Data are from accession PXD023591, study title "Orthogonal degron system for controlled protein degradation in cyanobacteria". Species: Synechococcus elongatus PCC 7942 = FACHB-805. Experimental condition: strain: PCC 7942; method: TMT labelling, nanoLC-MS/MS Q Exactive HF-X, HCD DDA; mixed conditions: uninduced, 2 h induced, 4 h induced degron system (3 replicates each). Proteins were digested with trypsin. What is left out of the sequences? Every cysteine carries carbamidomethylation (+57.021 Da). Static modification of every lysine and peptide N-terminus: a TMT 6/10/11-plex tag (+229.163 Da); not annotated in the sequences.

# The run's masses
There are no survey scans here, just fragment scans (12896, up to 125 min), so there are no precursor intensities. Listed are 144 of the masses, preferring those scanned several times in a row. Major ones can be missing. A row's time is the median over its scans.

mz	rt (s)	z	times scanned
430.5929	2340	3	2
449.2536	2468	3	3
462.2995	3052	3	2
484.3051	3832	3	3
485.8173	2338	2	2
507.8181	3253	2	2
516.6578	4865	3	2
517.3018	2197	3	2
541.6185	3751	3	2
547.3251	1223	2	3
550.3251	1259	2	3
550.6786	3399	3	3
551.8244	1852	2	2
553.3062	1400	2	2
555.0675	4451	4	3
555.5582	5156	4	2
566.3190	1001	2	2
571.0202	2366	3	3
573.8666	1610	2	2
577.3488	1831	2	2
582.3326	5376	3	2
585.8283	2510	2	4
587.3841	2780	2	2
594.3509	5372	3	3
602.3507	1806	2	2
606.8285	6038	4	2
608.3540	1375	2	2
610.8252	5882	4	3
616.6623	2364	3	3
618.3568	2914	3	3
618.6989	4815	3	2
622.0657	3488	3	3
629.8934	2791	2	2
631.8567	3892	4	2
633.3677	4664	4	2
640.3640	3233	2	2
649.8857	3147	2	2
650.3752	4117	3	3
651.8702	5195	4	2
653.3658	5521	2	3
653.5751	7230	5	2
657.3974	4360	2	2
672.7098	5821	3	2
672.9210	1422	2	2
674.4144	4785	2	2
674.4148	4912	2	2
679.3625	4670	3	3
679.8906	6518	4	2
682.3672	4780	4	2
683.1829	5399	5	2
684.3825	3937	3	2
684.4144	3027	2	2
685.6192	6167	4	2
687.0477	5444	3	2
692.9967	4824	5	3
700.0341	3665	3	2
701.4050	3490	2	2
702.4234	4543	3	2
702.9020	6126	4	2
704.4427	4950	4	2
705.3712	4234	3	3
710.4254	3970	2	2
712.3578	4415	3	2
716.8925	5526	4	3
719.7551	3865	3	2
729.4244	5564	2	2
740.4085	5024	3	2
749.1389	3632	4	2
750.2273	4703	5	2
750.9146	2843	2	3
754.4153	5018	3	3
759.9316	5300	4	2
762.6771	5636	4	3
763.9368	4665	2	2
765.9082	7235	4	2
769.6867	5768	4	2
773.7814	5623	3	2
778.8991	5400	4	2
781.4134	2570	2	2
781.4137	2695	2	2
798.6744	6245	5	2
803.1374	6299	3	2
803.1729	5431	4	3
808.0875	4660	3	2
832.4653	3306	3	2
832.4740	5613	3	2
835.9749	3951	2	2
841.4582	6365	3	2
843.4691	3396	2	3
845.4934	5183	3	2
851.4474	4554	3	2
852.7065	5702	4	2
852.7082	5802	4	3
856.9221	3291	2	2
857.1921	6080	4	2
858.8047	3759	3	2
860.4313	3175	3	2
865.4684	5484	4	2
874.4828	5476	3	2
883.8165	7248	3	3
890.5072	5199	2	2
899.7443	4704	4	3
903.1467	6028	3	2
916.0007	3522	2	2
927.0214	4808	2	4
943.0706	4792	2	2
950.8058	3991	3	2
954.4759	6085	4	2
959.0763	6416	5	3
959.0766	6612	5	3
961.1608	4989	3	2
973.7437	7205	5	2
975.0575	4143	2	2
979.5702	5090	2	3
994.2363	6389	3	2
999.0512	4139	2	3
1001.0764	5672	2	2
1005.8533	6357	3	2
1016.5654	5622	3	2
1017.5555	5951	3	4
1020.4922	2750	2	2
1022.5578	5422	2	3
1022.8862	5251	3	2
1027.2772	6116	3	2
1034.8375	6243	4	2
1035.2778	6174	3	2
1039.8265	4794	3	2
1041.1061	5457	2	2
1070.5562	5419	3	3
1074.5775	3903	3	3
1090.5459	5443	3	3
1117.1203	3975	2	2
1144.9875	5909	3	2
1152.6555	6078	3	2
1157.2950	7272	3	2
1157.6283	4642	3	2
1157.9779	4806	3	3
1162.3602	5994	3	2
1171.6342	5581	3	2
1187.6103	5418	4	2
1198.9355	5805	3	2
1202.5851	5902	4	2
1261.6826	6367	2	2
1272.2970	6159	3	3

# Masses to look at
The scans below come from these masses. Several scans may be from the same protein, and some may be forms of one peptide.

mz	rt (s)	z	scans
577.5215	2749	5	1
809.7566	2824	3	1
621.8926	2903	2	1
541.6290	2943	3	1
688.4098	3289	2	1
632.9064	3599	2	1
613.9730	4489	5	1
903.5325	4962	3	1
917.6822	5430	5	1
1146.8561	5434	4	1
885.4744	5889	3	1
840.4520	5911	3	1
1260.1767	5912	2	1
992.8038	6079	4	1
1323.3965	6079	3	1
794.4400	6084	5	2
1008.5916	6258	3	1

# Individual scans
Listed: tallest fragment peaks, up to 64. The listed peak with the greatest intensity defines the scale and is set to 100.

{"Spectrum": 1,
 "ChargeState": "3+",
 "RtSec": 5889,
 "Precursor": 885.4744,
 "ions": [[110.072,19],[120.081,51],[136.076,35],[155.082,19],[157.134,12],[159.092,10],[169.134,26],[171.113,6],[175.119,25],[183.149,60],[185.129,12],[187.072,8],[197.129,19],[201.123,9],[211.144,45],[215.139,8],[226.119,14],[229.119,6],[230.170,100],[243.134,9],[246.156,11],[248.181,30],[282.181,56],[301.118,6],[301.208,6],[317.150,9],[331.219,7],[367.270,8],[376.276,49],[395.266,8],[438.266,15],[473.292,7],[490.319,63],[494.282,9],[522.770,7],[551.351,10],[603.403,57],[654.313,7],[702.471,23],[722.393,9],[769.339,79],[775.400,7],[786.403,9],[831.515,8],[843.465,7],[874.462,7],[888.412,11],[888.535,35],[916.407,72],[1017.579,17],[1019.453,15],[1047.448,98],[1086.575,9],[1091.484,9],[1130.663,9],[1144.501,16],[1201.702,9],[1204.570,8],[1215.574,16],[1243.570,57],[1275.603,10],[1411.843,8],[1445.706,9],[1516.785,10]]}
Suggested sequence: TYCDFMPVPIALEGEVLNK
Match probability: 99%
Source protein: ATP-binding region, ATPase-like (SEM0037, Q79N42)
What each peak is:
* 230.170 = tag ion
* 1047.448 = b6
* 769.339 = b4
* 916.407 = b5
* 490.319 = y2
* 183.149 = int(PI-28)
* 603.403 = y3
* 1243.570 = b8
* 282.181 = int(PIA)
* 120.081 = F immonium
* 376.276 = y1
* 211.144 = int(PI)
* 888.535 = y6
* 136.076 = Y immonium
* 169.134 = int(PV-28)
* 702.471 = y4
* 197.129 = int(PV)
* 1017.579 = y7
* 1144.501 = b7
* 1215.574 = a8
* 1019.453 = a6
* 157.134 = int(IA-28)
* 185.129 = int(IA)
* 888.412 = a5
* 1130.663 = y8
* 243.134 = int(LE)
* 1201.702 = y9
* 494.282 = b2
* 201.123 = int(EV-28)
* 1411.843 = y11
* 831.515 = y5
* 187.072 = int(EG)
* 395.266 = int(PIAL)
* 215.139 = int(LE-28)
* 331.219 = b1
* 654.313 = b3
* 473.292 = y2-17
* 775.400 = y18^3
* 229.119 = int(EV)

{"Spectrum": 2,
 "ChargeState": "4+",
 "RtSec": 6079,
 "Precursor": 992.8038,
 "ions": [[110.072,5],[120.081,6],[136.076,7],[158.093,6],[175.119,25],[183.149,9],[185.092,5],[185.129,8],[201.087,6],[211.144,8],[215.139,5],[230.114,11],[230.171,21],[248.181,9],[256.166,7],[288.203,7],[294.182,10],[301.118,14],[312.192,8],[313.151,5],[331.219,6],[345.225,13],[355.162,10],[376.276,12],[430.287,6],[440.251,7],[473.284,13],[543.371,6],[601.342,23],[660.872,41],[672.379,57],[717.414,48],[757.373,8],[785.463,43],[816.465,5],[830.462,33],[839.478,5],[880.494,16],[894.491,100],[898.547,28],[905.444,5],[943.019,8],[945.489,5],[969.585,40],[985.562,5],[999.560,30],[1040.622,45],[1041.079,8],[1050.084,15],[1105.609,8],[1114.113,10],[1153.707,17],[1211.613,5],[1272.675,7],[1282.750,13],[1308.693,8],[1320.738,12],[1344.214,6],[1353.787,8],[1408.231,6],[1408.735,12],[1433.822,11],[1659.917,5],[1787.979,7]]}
Suggested sequence: TVLTIYREDLPEQPLTQTTDAAEIAALLAQQGLR
Match probability: 90%
Source protein: Acireductone dioxygenase (mtnD, Q31QM9)
What each peak is:
* 894.491 = b13^2
* 672.379 = y6
* 717.414 = b10^2
* 1040.622 = y10
* 785.463 = y7
* 660.872 = b9^2
* 969.585 = y9
* 830.462 = b12^2
* 999.560 = b15^2
* 898.547 = y8
* 175.119 = y1
* 601.342 = y5
* 230.171 = tag ion
* 1153.707 = y11
* 1050.084 = b16^2
* 345.225 = y3
* 473.284 = y4
* 1282.750 = y12
* 1408.735 = b23^2 iso1
* 1320.738 = b9
* 230.114 = int(TQ)
* 1433.822 = b10
* 1114.113 = b17^2
* 355.162 = int(PEQ)
* 294.182 = int(PLT-18)
* 183.149 = int(LP-28)
* 211.144 = int(LP)
* 1105.609 = b17-17^2
* 1353.787 = y13
* 185.129 = int(IA)
* 312.192 = int(PLT)
* 1041.079 = b16-18^2
* 943.019 = b14^2
* 1787.979 = b13
* 136.076 = Y immonium
* 288.203 = y2
* 1272.675 = b20^2
* 440.251 = int(QPLT)
* 256.166 = int(IAA)
* 543.371 = b3
* 1408.231 = b23^2
* 430.287 = b2
* 158.093 = y1-17
* 331.219 = b1
* 201.087 = int(AE)
* 215.139 = int(LT)
* 1659.917 = b12

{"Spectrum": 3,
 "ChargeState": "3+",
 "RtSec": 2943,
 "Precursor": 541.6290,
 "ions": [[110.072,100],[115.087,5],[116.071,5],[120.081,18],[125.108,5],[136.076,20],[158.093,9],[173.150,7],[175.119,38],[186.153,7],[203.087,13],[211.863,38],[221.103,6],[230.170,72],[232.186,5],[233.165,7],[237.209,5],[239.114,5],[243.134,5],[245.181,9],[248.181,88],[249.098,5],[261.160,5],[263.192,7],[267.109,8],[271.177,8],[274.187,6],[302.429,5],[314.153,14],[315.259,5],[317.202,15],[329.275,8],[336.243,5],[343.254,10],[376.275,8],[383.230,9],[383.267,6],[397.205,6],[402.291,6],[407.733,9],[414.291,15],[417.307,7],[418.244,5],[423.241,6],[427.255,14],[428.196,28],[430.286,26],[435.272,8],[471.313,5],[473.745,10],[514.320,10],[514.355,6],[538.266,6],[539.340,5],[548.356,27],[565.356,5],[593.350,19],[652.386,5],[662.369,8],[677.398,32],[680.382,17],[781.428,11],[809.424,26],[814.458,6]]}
Suggested sequence: SLYSEHEIFLR
Match probability: 99%
Source protein: ATP-binding region, ATPase-like (SEM0037, Q79N42)
What each peak is:
* 110.072 = H immonium
* 230.170 = tag ion
* 175.119 = y1
* 677.398 = y5
* 548.356 = y4
* 809.424 = b5
* 430.286 = b2
* 136.076 = Y immonium
* 593.350 = b3
* 120.081 = F immonium
* 680.382 = b4
* 317.202 = b1
* 781.428 = a5
* 473.745 = b6^2
* 158.093 = y1-17
* 407.733 = y6^2
* 435.272 = y3
* 271.177 = y2-17
* 267.109 = int(EH)
* 662.369 = b4-18
* 233.165 = int(IF-28)
* 402.291 = a2
* 538.266 = b7^2
* 814.458 = y6
* 239.114 = int(EH-28)
* 261.160 = int(IF)
* 418.244 = y3-17
* 249.098 = int(EH-18)
* 652.386 = a4
* 243.134 = int(EI)
* 565.356 = a3

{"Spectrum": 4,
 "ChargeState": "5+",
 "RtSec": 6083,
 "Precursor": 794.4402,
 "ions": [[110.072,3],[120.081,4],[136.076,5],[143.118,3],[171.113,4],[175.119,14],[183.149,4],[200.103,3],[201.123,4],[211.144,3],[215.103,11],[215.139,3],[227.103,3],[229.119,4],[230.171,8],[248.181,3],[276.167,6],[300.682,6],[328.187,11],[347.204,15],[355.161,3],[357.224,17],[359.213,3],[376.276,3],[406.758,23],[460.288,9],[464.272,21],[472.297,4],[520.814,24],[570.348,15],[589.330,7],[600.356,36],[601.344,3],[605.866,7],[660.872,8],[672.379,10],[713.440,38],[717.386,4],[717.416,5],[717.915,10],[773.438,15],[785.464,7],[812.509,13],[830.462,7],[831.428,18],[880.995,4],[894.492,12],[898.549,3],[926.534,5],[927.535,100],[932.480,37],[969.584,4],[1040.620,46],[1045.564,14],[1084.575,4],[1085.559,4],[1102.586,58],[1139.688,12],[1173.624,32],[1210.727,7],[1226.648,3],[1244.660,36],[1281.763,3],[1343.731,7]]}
Same neutral mass as scan 2, in a different charge state and at about the same time. Recurring here: that scan's b13^2, y1, y5, y6, y7, y8, y9 and y10.
Suggested sequence: TVLTIYREDLPEQPLTQTTDAAEIAALLAQQGLR
Match probability: 90%
Source protein: Acireductone dioxygenase (mtnD, Q31QM9)
What each peak is:
* 1040.620 = y10
* 520.814 = y10^2
* 175.119 = y1
* 894.492 = b13^2
* 672.379 = y6
* 660.872 = b9^2
* 230.171 = tag ion
* 785.464 = y7
* 830.462 = b12^2
* 717.416 = b10^2
* 136.076 = Y immonium
* 969.584 = y9
* 898.549 = y8
* 601.344 = y5
Probably mixed in: ELQIVDLVAAGLTNQEIATR [z=3] - y2 276.167, y3 347.204, y4 460.288, b2 472.297, y5 589.330, b3 600.356, b4 713.440, y6 717.386, b5 812.509, y7 831.428, b6 927.535, y8 932.480, y9 1045.564, y10 1102.586, b8 1139.688, y11 1173.624, b9 1210.727, y12 1244.660, b10 1281.763, y13 1343.731

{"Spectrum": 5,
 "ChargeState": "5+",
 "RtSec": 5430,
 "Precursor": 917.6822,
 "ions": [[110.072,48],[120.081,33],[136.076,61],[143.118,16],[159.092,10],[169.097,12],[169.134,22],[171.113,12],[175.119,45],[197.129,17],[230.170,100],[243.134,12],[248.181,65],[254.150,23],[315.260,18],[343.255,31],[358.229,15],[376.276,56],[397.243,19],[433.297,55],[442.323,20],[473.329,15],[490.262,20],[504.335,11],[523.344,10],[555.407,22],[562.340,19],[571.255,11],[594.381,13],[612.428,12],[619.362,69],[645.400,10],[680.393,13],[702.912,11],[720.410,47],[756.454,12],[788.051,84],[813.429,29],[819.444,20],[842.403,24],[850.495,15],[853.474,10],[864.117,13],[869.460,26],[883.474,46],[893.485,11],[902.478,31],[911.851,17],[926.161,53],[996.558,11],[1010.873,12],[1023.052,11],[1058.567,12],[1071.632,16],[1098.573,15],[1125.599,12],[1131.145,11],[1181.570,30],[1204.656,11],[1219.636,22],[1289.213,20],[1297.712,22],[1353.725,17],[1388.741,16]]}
Suggested sequence: GAPPQLLEIADLHSEMIAHANPAVAPVGMEGIEIYTGEGK
Match probability: 90%
Source protein: Cob(I)yrinic acid a,c-diamide adenosyltransferase (Synpcc7942_1386, Q31NF3)
What each peak is:
* 230.170 = tag ion
* 619.362 = y4
* 136.076 = Y immonium
* 376.276 = y1
* 433.297 = y2
* 926.161 = b25^3
* 110.072 = H immonium
* 720.410 = y5
* 883.474 = y6
* 902.478 = b24^3
* 813.429 = b21^3
* 869.460 = b23^3
* 254.150 = int(PVG)
* 1219.636 = b21^2
* 169.134 = int(PV-28)
* 562.340 = y3
* 197.129 = int(PV)
* 1388.741 = b25^2
* 143.118 = int(AV-28)
* 358.229 = b2
* 680.393 = b5
* 169.097 = int(AP)
* 1058.567 = b18^2
* 171.113 = int(AV)
* 243.134 = int(LE)
* 1125.599 = y8
* 1023.052 = b17^2
* 996.558 = y7
* 571.255 = int(PVGMEG)

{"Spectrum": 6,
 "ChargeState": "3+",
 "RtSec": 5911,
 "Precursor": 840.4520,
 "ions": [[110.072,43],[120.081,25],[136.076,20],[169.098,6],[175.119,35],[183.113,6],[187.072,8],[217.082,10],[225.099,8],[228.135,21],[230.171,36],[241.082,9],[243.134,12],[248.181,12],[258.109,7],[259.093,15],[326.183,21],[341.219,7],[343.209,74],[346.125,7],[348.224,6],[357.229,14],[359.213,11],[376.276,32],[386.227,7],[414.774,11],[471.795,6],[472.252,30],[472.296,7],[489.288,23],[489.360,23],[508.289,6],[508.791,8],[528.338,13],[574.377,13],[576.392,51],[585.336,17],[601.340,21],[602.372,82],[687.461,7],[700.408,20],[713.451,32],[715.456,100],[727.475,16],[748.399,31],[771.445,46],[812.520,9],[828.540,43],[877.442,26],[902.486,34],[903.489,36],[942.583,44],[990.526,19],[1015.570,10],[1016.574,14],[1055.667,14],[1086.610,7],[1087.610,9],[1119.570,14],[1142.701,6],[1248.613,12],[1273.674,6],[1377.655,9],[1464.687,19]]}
Suggested sequence: GTTIILNLSEEELEYLEPAR
Match probability: 99%
Source protein: ATP-binding region, ATPase-like (SEM0037, Q79N42)
What each peak is:
* 715.456 = b5
* 602.372 = b4
* 343.209 = y3
* 942.583 = b7
* 828.540 = b6
* 230.171 = tag ion
* 175.119 = y1
* 748.399 = y6
* 472.252 = y4
* 877.442 = y7
* 489.288 = b3
* 326.183 = y3-17
* 228.135 = int(LN)
* 136.076 = Y immonium
* 990.526 = y8
* 1464.687 = y12
* 585.336 = y5
* 259.093 = int(EE)
* 1055.667 = b8
* 1119.570 = y9
* 574.377 = a4
* 1248.613 = y10
* 243.134 = int(EL)
* 217.082 = int(SE)
* 1377.655 = y11
* 241.082 = int(EE-18)
* 687.461 = a5
* 341.219 = int(ILN)
* 346.125 = int(SEE)
* 1142.701 = b9
* 169.098 = int(PA)
Probably mixed in: ELEVAMLAGEVDFAVHSLK [z=3] - y1 376.276, b2 472.296, y2 489.360, y3 576.392, b3 601.340, b4 700.408, y4 713.451, b5 771.445, y5 812.520, b6 902.486, b7 1015.570, b8 1086.610

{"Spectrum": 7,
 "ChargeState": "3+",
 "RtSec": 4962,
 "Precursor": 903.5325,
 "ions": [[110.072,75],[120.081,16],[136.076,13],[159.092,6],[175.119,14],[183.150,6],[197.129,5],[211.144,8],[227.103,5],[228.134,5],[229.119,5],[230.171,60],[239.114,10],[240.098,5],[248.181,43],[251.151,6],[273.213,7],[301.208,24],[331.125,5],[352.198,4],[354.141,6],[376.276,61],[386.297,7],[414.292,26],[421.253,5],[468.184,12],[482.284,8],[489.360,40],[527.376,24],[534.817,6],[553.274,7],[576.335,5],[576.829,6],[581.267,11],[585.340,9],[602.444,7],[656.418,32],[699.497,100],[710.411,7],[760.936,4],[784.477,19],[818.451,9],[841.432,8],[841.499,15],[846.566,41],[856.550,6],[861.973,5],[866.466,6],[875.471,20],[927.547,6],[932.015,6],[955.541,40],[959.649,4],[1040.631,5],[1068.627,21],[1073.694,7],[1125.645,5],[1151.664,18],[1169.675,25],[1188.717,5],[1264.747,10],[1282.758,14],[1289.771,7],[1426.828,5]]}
Suggested sequence: AILEQGNITIHTDNIFPIIK
Match probability: 99%
Source protein: ATP-binding region, ATPase-like (SEM0037, Q79N42)
What each peak is:
* 699.497 = y4
* 110.072 = H immonium
* 376.276 = y1
* 230.171 = tag ion
* 846.566 = y5
* 489.360 = y2
* 955.541 = b7
* 656.418 = b4
* 414.292 = b2
* 1169.675 = b9
* 527.376 = b3
* 301.208 = b1
* 1068.627 = b8
* 875.471 = b14^2
* 784.477 = b5
* 1151.664 = b9-18
* 120.081 = F immonium
* 841.499 = b6
* 1282.758 = b10
* 468.184 = int(HTDN)
* 239.114 = int(HT)
* 1264.747 = b10-18
* 818.451 = b13^2
* 211.144 = int(PI)
* 602.444 = y3
* 1073.694 = y7
* 1289.771 = y9
* 386.297 = a2
* 273.213 = a1
* 710.411 = b11^2
* 183.150 = int(PI-28)
* 927.547 = a7
* 354.141 = int(HTD)
* 932.015 = b15^2
* 251.151 = int(IH)
* 866.466 = b14-18^2
* 1040.631 = a8
* 1188.717 = y8
* 228.134 = int(NI)
* 1426.828 = y10
* 331.125 = int(TDN)
* 352.198 = int(TIH)
* 959.649 = y6
* 760.936 = b12^2

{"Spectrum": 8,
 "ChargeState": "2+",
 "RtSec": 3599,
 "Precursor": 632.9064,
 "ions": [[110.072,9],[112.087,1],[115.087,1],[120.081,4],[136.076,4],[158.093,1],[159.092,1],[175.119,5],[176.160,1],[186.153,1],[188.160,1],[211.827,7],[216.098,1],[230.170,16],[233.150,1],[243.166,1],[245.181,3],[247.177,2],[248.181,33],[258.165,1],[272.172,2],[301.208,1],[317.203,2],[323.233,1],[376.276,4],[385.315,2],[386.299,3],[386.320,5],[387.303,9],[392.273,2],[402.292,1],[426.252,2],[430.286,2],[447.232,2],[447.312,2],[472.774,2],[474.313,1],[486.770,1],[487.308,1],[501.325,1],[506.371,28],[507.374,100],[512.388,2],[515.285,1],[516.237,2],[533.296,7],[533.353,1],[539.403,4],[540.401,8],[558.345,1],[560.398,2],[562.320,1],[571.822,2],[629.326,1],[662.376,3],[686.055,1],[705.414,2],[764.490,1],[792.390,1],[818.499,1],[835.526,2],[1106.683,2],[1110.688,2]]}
Suggested sequence: SIAGFIAK
Match probability: 90%
Source protein: ATP-binding region, ATPase-like (SEM0037, Q79N42)
What each peak is:
* 230.170 = tag ion
* 376.276 = y1
* 120.081 = F immonium
* 705.414 = b5
* 447.312 = y2
* 317.203 = b1
* 430.286 = b2
* 560.398 = y3
* 835.526 = y6
* 764.490 = y5
* 558.345 = b4
* 501.325 = b3
* 818.499 = b6
* 402.292 = a2

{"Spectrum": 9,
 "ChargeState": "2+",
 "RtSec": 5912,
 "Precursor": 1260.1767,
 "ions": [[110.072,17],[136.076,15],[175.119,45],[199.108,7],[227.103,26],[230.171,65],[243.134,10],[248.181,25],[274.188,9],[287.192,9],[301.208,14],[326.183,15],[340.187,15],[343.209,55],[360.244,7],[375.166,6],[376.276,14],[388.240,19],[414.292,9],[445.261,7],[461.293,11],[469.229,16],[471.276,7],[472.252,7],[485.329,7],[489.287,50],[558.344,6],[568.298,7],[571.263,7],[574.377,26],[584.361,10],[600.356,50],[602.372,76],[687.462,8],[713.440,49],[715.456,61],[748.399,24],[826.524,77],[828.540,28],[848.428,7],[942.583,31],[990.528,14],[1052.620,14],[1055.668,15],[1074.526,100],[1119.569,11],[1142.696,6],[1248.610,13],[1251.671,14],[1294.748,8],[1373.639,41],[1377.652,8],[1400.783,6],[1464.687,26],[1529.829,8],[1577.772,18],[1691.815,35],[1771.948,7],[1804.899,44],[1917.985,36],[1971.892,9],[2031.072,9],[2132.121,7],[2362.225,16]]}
Same neutral mass as scan 6, in a different charge state and at about the same time. Shared peaks include scan 6's y3, y4, y6, y8, y9, y10, y11 and y12.
Suggested sequence: GTTIILNLSEEELEYLEPAR
Match probability: 99%
Source protein: ATP-binding region, ATPase-like (SEM0037, Q79N42)
What each peak is:
* 602.372 = b4
* 230.171 = tag ion
* 715.456 = b5
* 343.209 = y3
* 489.287 = b3
* 175.119 = y1
* 1804.899 = y15
* 1917.985 = y16
* 1691.815 = y14
* 942.583 = b7
* 828.540 = b6
* 227.103 = int(EP)
* 574.377 = a4
* 1464.687 = y12
* 748.399 = y6
* 388.240 = b2
* 1577.772 = y13
* 136.076 = Y immonium
* 326.183 = y3-17
* 340.187 = int(LEP)
* 1055.668 = b8
* 1251.671 = parent-17^2
* 990.528 = y8
* 1248.610 = y10
* 1119.569 = y9
* 461.293 = a3
* 584.361 = b4-18
* 243.134 = int(EL)
* 287.192 = b1
* 2031.072 = y17
* 1529.829 = b12
* 687.462 = a5
* 1377.652 = y11
* 199.108 = int(EP-28)
* 2132.121 = y18
* 1771.948 = b14
* 360.244 = a2
* 471.276 = b3-18
* 472.252 = y4
* 1142.696 = b9
* 1400.783 = b11

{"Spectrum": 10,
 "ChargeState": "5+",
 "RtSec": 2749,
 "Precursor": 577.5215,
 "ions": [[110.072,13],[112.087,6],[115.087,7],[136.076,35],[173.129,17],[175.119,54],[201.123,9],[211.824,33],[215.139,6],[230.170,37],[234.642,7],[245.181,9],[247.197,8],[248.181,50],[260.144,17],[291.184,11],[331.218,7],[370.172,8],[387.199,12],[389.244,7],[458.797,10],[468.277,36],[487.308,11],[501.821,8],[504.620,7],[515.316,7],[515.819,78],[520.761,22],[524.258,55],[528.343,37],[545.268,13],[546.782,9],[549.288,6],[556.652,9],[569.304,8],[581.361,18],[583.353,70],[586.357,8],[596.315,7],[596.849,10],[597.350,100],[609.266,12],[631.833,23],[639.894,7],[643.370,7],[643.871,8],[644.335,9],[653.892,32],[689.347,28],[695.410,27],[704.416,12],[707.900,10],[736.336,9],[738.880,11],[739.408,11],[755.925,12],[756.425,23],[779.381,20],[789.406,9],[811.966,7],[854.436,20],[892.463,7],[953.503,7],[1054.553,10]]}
Suggested sequence: VKTEGGYITVDAVSLRPDHPDR
Match probability: 99%
Source protein: Acireductone dioxygenase (mtnD, Q31QM9)
What each peak is:
* 597.350 = b7^2
* 515.819 = b6^2
* 524.258 = y4
* 175.119 = y1
* 230.170 = tag ion
* 136.076 = Y immonium
* 653.892 = b8^2
* 689.347 = y12^2
* 695.410 = b9-18^2
* 631.833 = y11^2
* 173.129 = int(TV-28)
* 110.072 = H immonium
* 387.199 = y3
* 704.416 = b9^2
* 738.880 = y13^2
* 487.308 = b5^2
* 458.797 = b4^2
* 546.782 = y9^2
* 789.406 = y14^2
* 736.336 = y6
* 201.123 = int(TV)
* 370.172 = y3-17
* 596.315 = y10^2
* 215.139 = int(IT)
* 112.087 = R-17 immonium
Probably mixed in: SMTTELEVTEGM(ox)R [z=3] - b3 549.288, y5 609.266, b5 779.381, b6 892.463

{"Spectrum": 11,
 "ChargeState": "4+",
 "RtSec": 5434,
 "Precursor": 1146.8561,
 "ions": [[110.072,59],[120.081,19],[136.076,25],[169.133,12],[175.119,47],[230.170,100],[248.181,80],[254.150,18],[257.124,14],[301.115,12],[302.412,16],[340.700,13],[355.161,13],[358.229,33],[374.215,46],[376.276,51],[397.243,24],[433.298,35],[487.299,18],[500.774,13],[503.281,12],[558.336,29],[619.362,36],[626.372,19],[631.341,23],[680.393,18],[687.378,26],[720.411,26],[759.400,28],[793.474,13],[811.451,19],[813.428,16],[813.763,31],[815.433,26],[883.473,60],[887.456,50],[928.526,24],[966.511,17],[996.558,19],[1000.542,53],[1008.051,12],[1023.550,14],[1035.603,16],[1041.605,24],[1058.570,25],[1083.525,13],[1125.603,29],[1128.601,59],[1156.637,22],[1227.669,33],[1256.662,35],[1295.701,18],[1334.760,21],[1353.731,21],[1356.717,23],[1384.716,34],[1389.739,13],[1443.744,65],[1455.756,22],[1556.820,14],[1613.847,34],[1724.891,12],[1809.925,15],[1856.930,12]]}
Same neutral mass as scan 5, at another charge and at about the same time. The peaks in common include that scan's b21^3, y1, y2, y4, y5, y6, y7 and y8.
Suggested sequence: GAPPQLLEIADLHSEMIAHANPAVAPVGMEGIEIYTGEGK
Match probability: 90%
Source protein: Cob(I)yrinic acid a,c-diamide adenosyltransferase (Synpcc7942_1386, Q31NF3)
What each peak is:
* 230.170 = tag ion
* 883.473 = y6
* 110.072 = H immonium
* 376.276 = y1
* 619.362 = y4
* 433.298 = y2
* 1384.716 = b38^3
* 358.229 = b2
* 813.763 = b21^3 iso1
* 1125.603 = y8
* 720.411 = y5
* 1058.570 = b18^2
* 136.076 = Y immonium
* 1334.760 = b11
* 996.558 = y7
* 1295.701 = y10
* 254.150 = int(PVG)
* 680.393 = b5
* 966.511 = b16^2
* 813.428 = b21^3
* 1035.603 = b8
* 793.474 = b6

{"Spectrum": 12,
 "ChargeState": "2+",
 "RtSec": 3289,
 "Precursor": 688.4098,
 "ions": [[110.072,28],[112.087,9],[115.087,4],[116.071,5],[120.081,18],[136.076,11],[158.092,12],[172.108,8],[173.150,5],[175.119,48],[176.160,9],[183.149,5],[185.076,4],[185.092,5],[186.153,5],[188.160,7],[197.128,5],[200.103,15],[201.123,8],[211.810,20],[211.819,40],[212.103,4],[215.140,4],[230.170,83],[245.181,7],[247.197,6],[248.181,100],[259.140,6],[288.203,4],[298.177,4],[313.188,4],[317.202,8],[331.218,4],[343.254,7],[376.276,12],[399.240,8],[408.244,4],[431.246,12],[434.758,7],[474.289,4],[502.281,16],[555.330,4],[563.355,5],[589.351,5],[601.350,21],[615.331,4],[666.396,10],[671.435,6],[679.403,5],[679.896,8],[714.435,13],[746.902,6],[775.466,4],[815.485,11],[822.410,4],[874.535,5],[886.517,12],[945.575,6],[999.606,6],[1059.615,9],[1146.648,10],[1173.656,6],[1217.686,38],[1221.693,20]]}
Suggested sequence: SNAVLTALTTR
Match probability: 99%
Source protein: ATP-binding region, ATPase-like (SEM0037, Q79N42)
What each peak is:
* 230.170 = tag ion
* 175.119 = y1
* 601.350 = b4
* 502.281 = b3
* 714.435 = b5
* 158.092 = y1-17
* 886.517 = b7
* 431.246 = b2
* 815.485 = b6
* 112.087 = R-17 immonium
* 1059.615 = y10
* 317.202 = b1
* 679.896 = parent-17^2
* 945.575 = y9
* 999.606 = b8
* 259.140 = y2-17
* 874.535 = y8
* 679.403 = parent-18^2
* 474.289 = a3
* 775.466 = y7

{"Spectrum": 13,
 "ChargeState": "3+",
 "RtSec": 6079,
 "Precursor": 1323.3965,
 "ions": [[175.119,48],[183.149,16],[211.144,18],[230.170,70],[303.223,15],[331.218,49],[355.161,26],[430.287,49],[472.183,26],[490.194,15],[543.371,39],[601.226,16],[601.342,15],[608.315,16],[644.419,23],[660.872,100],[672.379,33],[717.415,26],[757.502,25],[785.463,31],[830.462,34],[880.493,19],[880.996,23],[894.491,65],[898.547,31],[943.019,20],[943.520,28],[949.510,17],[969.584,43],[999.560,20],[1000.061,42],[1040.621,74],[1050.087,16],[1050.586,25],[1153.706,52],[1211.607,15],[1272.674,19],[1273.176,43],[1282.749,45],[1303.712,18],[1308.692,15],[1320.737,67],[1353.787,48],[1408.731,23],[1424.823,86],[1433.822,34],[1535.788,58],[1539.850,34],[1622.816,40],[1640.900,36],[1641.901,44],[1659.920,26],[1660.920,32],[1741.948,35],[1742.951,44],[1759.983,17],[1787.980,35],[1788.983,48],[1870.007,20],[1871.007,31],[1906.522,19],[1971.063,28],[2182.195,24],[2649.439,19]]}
The same neutral mass as scan 4, in a different charge state and at about the same time. Shared peaks include that scan's b13^2, y1, y5, y6, y7, y8, y9 and y10.
Suggested sequence: TVLTIYREDLPEQPLTQTTDAAEIAALLAQQGLR
Match probability: 99%
Source protein: Acireductone dioxygenase (mtnD, Q31QM9)
What each peak is:
* 660.872 = b9^2
* 1424.823 = y14
* 1040.621 = y10
* 230.170 = tag ion
* 1320.737 = b9
* 894.491 = b13^2
* 1153.706 = y11
* 331.218 = b1
* 430.287 = b2
* 175.119 = y1
* 1353.787 = y13
* 1788.983 = b13 iso1
* 1282.749 = y12
* 1641.901 = b12-18
* 1742.951 = y17 iso1
* 969.584 = y9
* 1273.176 = b20^2 iso1
* 1000.061 = b15^2 iso1
* 543.371 = b3
* 1640.900 = y16
* 1787.980 = b13
* 1741.948 = y17
* 830.462 = b12^2
* 1433.822 = b10
* 1539.850 = y15
* 672.379 = y6
* 1660.920 = b12 iso1
* 785.463 = y7
* 1871.007 = y18 iso1
* 898.547 = y8
* 943.520 = b14^2 iso1
* 1971.063 = y19
* 1659.920 = b12
* 717.415 = b10^2
* 355.161 = int(PEQ)
* 757.502 = b5
* 1050.586 = b16^2 iso1
* 644.419 = b4
* 999.560 = b15^2
* 1870.007 = y18
* 943.019 = b14^2
* 1272.674 = b20^2
* 1303.712 = b9-17
* 211.144 = int(LP)
* 1759.983 = a13
* 1050.087 = b16^2
* 183.149 = int(LP-28)
* 601.342 = y5
* 303.223 = a1

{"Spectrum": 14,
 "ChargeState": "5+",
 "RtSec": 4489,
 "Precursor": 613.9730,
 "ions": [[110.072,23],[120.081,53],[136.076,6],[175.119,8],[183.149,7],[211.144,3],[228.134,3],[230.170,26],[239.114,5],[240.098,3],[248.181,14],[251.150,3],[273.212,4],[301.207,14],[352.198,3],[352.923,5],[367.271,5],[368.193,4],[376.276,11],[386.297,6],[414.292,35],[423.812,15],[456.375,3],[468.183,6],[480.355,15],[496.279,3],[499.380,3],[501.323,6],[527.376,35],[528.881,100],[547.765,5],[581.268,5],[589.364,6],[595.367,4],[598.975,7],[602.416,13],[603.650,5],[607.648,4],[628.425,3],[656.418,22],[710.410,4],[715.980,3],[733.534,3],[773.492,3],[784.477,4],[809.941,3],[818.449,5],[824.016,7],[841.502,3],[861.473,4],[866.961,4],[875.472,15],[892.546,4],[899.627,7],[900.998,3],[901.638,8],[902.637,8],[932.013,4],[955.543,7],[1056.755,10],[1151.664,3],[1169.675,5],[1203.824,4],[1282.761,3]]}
Relative to scan 7, this peptide measures about 357.25 Da heavier. Recurring here: that scan's b7, b9, b10, b11^2, b13^2, b14^2, b15^2 and y1. Moved by the same mass: scan 7's y4 to 1056.755 (y5 here), y5 to 1203.824 (y6 here).
Suggested sequence: AILEQGNITIHTDNIFPIIKK
Match probability: 99%
Source protein: ATP-binding region, ATPase-like (SEM0037, Q79N42)
What each peak is:
* 528.881 = y5^2
* 120.081 = F immonium
* 414.292 = b2
* 527.376 = b3
* 230.170 = tag ion
* 110.072 = H immonium
* 656.418 = b4
* 875.472 = b14^2
* 423.812 = y3^2
* 480.355 = y4^2
* 301.207 = b1
* 602.416 = y6^2
* 376.276 = y1
* 1056.755 = y5
* 824.016 = y10^2
* 183.149 = int(PI-28)
* 955.543 = b7
* 386.297 = a2
* 468.183 = int(HTDN)
* 367.271 = y2^2
* 818.449 = b13^2
* 352.923 = y5^3
* 239.114 = int(HT)
* 1169.675 = b9
* 892.546 = y11^2
* 932.013 = b15^2
* 595.367 = y11^3
* 710.410 = b11^2
* 866.961 = b14-17^2
* 784.477 = b5
* 1203.824 = y6
* 273.212 = a1
* 733.534 = y2
* 1282.761 = b10
* 841.502 = b6
* 211.144 = int(PI)
* 628.425 = a4
* 1151.664 = b9-18
* 715.980 = y8^2
* 773.492 = y9^2
* 352.198 = int(TIH)
* 499.380 = a3
* 228.134 = int(NI)
* 809.941 = b13-17^2
* 251.150 = int(IH)

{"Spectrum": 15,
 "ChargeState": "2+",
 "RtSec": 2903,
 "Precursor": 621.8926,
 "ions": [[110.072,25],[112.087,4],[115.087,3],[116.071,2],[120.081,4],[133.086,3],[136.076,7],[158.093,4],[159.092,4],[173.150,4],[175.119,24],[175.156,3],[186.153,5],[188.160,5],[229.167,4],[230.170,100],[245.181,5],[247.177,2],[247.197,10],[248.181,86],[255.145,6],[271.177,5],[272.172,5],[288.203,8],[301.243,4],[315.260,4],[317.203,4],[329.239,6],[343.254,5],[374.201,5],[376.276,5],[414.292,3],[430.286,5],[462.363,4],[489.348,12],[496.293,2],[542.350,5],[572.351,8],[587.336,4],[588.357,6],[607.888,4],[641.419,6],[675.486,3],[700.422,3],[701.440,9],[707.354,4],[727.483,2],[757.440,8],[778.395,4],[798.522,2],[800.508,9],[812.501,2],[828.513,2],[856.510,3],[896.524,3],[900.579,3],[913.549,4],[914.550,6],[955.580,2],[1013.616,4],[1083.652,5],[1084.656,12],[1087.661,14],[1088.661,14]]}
Suggested sequence: SQAALGVVLR
Match probability: 90%
Source protein: Cob(I)yrinic acid a,c-diamide adenosyltransferase (Synpcc7942_1386, Q31NF3)
What each peak is:
* 230.170 = tag ion
* 175.119 = y1
* 757.440 = b6
* 288.203 = y2
* 271.177 = y2-17
* 158.093 = y1-17
* 112.087 = R-17 immonium
* 317.203 = b1
* 587.336 = b4
* 856.510 = b7
* 700.422 = b5
* 828.513 = a7
* 727.483 = y7
* 955.580 = b8
* 798.522 = y8

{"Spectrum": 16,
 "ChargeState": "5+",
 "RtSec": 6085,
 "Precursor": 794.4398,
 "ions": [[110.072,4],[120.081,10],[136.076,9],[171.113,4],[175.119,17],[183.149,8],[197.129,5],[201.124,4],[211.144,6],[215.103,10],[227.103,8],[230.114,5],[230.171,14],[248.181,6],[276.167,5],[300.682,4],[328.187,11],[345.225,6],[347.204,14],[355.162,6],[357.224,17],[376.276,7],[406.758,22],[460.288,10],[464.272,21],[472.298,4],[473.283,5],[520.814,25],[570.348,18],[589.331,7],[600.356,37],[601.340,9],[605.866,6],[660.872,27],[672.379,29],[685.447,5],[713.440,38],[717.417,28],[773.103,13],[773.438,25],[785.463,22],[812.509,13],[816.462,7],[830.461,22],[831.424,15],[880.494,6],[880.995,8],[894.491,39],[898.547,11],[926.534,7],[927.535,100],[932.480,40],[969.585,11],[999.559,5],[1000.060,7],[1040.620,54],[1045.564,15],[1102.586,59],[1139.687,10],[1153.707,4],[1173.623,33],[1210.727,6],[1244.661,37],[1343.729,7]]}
Same precursor as scan 4 and at about the same time. Recurring here: that scan's y1, y5, y6, y7, y8, y9, y10 and y10^2.
Suggested sequence: TVLTIYREDLPEQPLTQTTDAAEIAALLAQQGLR
Match probability: 90%
Source protein: Acireductone dioxygenase (mtnD, Q31QM9)
What each peak is:
* 1040.620 = y10
* 894.491 = b13^2
* 672.379 = y6
* 717.417 = b10^2
* 660.872 = b9^2
* 520.814 = y10^2
* 785.463 = y7
* 830.461 = b12^2
* 175.119 = y1
* 230.171 = tag ion
* 969.585 = y9
* 898.547 = y8
* 601.340 = y5
* 136.076 = Y immonium
* 1000.060 = b15^2 iso1
* 355.162 = int(PEQ)
* 345.225 = y3
* 999.559 = b15^2
* 473.283 = y4
* 1153.707 = y11
Probably mixed in: ELQIVDLVAAGLTNQEIATR [z=3] - y2 276.167, y3 347.204, y4 460.288, b2 472.298, y5 589.331, b3 600.356, b4 713.440, b5 812.509, b6 927.535, y8 932.480, y9 1045.564, y10 1102.586, b8 1139.687, y11 1173.623, b9 1210.727, y12 1244.661, y13 1343.729

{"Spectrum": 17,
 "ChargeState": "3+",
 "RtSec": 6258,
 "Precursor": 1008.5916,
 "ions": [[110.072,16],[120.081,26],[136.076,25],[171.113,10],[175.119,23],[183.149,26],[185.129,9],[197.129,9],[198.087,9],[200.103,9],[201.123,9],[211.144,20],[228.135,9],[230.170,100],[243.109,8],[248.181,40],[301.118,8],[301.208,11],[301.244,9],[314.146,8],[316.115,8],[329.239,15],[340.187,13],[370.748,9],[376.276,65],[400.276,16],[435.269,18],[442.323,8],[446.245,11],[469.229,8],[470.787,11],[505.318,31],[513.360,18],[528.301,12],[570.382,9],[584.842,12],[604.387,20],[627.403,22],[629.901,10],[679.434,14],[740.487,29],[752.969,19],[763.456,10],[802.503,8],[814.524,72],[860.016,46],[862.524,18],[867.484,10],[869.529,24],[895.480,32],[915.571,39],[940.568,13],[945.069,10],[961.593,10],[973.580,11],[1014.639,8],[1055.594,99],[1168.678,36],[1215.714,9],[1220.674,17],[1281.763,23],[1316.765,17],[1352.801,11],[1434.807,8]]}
Suggested sequence: AVLGGLEADILAQNITSNVTPLVEK
Match probability: 99%
Source protein: Thiosulphate-binding protein (Synpcc7942_1686, Q31MK3)
What each peak is:
* 230.170 = tag ion
* 1055.594 = b9
* 814.524 = y5
* 376.276 = y1
* 915.571 = y6
* 1168.678 = b10
* 505.318 = y2
* 740.487 = b6
* 183.149 = int(PL-28)
* 869.529 = b7
* 1281.763 = b11
* 627.403 = b5
* 211.144 = int(PL)
* 604.387 = y3
* 513.360 = b3
* 1316.765 = y10
* 400.276 = b2
* 940.568 = b8
* 1352.801 = b12
* 301.208 = b1
* 171.113 = int(LG)
* 185.129 = int(LA)
* 201.123 = int(VT)
* 228.135 = int(NI)
* 570.382 = b4
* 1215.714 = y9
* 200.103 = int(AQ)
* 1014.639 = y7
* 243.109 = int(QN)
* 314.146 = int(AQN)
* 316.115 = int(EAD)

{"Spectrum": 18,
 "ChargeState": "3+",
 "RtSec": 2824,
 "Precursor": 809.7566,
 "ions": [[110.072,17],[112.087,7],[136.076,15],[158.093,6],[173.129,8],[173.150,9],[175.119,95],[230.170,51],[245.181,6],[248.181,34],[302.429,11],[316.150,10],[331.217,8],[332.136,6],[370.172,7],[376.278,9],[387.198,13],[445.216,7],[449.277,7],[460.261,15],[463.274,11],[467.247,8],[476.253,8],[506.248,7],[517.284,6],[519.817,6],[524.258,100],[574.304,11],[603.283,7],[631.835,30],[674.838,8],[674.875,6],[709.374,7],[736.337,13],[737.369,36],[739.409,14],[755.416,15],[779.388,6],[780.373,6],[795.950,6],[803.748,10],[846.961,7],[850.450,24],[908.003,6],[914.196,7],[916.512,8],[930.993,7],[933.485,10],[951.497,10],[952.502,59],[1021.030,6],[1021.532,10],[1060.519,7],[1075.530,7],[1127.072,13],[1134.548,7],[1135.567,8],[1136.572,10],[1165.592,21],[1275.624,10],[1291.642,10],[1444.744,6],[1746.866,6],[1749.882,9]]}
Relative to scan 10, this peptide measures about 456.32 Da lighter. The peaks in common include scan 10's y1, y3, y4, y6 and y11^2.
Suggested sequence: TEGGYITVDAVSLRPDHPDR
Match probability: 99%
Source protein: Acireductone dioxygenase (mtnD, Q31QM9)
What each peak is:
* 524.258 = y4
* 175.119 = y1
* 952.502 = b16^2
* 230.170 = tag ion
* 737.369 = b5
* 631.835 = y11^2
* 850.450 = b6
* 1165.592 = b9
* 110.072 = H immonium
* 136.076 = Y immonium
* 460.261 = b2
* 736.337 = y6
* 387.198 = y3
* 1127.072 = b19^2
* 574.304 = b4
* 803.748 = parent-18^3
* 933.485 = b7-18
* 951.497 = b7
* 1021.532 = b17^2 iso1
* 316.150 = int(TVD)
* 331.217 = b1
* 709.374 = a5
* 370.172 = y3-17
* 112.087 = R-17 immonium
* 1075.530 = y9-17
* 506.248 = y4-18
* 158.093 = y1-17
* 1021.030 = b17^2
* 517.284 = b3

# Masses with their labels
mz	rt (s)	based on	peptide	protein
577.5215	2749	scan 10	VKTEGGYITVDAVSLRPDHPDR	mtnD
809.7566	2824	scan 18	TEGGYITVDAVSLRPDHPDR	mtnD
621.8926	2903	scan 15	SQAALGVVLR	Cob(I)yrinic acid a,c-diamide adenosyltransferase (Q31NF3)
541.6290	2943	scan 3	SLYSEHEIFLR	ATP-binding region, ATPase-like (Q79N42)
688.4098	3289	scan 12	SNAVLTALTTR	ATP-binding region, ATPase-like (Q79N42)
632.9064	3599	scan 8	SIAGFIAK	ATP-binding region, ATPase-like (Q79N42)
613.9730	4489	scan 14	AILEQGNITIHTDNIFPIIKK	ATP-binding region, ATPase-like (Q79N42)
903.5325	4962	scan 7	AILEQGNITIHTDNIFPIIK	ATP-binding region, ATPase-like (Q79N42)
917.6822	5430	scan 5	GAPPQLLEIADLHSEMIAHANPAVAPVGMEGIEIYTGEGK	Cob(I)yrinic acid a,c-diamide adenosyltransferase (Q31NF3)
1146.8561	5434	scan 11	GAPPQLLEIADLHSEMIAHANPAVAPVGMEGIEIYTGEGK	Cob(I)yrinic acid a,c-diamide adenosyltransferase (Q31NF3)
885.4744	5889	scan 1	TYCDFMPVPIALEGEVLNK	ATP-binding region, ATPase-like (Q79N42)
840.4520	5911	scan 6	GTTIILNLSEEELEYLEPAR	ATP-binding region, ATPase-like (Q79N42)
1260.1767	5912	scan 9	GTTIILNLSEEELEYLEPAR	ATP-binding region, ATPase-like (Q79N42)
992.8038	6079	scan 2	TVLTIYREDLPEQPLTQTTDAAEIAALLAQQGLR	mtnD
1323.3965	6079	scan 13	TVLTIYREDLPEQPLTQTTDAAEIAALLAQQGLR	mtnD
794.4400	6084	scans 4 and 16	TVLTIYREDLPEQPLTQTTDAAEIAALLAQQGLR	mtnD
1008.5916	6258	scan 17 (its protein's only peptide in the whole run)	AVLGGLEADILAQNITSNVTPLVEK	Thiosulphate-binding protein (Q31MK3) (rests on one peptide)

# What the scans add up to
- Scans 1, 3, 6, 7, 8, 9, 12 and 14: 7 peptides of ATP-binding region, ATPase-like (SEM0037, Q79N42). These scans cover residues 2-33, 169-188, 195-213, 328-335 and 627-637 of its 638 residues.
- Scans 2, 4, 10, 13, 16 and 18: 3 peptides of Acireductone dioxygenase (mtnD, Q31QM9). These scans cover residues 2-35 and 65-86 of its 198 residues.
- Scans 5, 11 and 15: 2 peptides of Cob(I)yrinic acid a,c-diamide adenosyltransferase (Synpcc7942_1386, Q31NF3). These scans cover residues 33-42 and 167-206 of its 377 residues.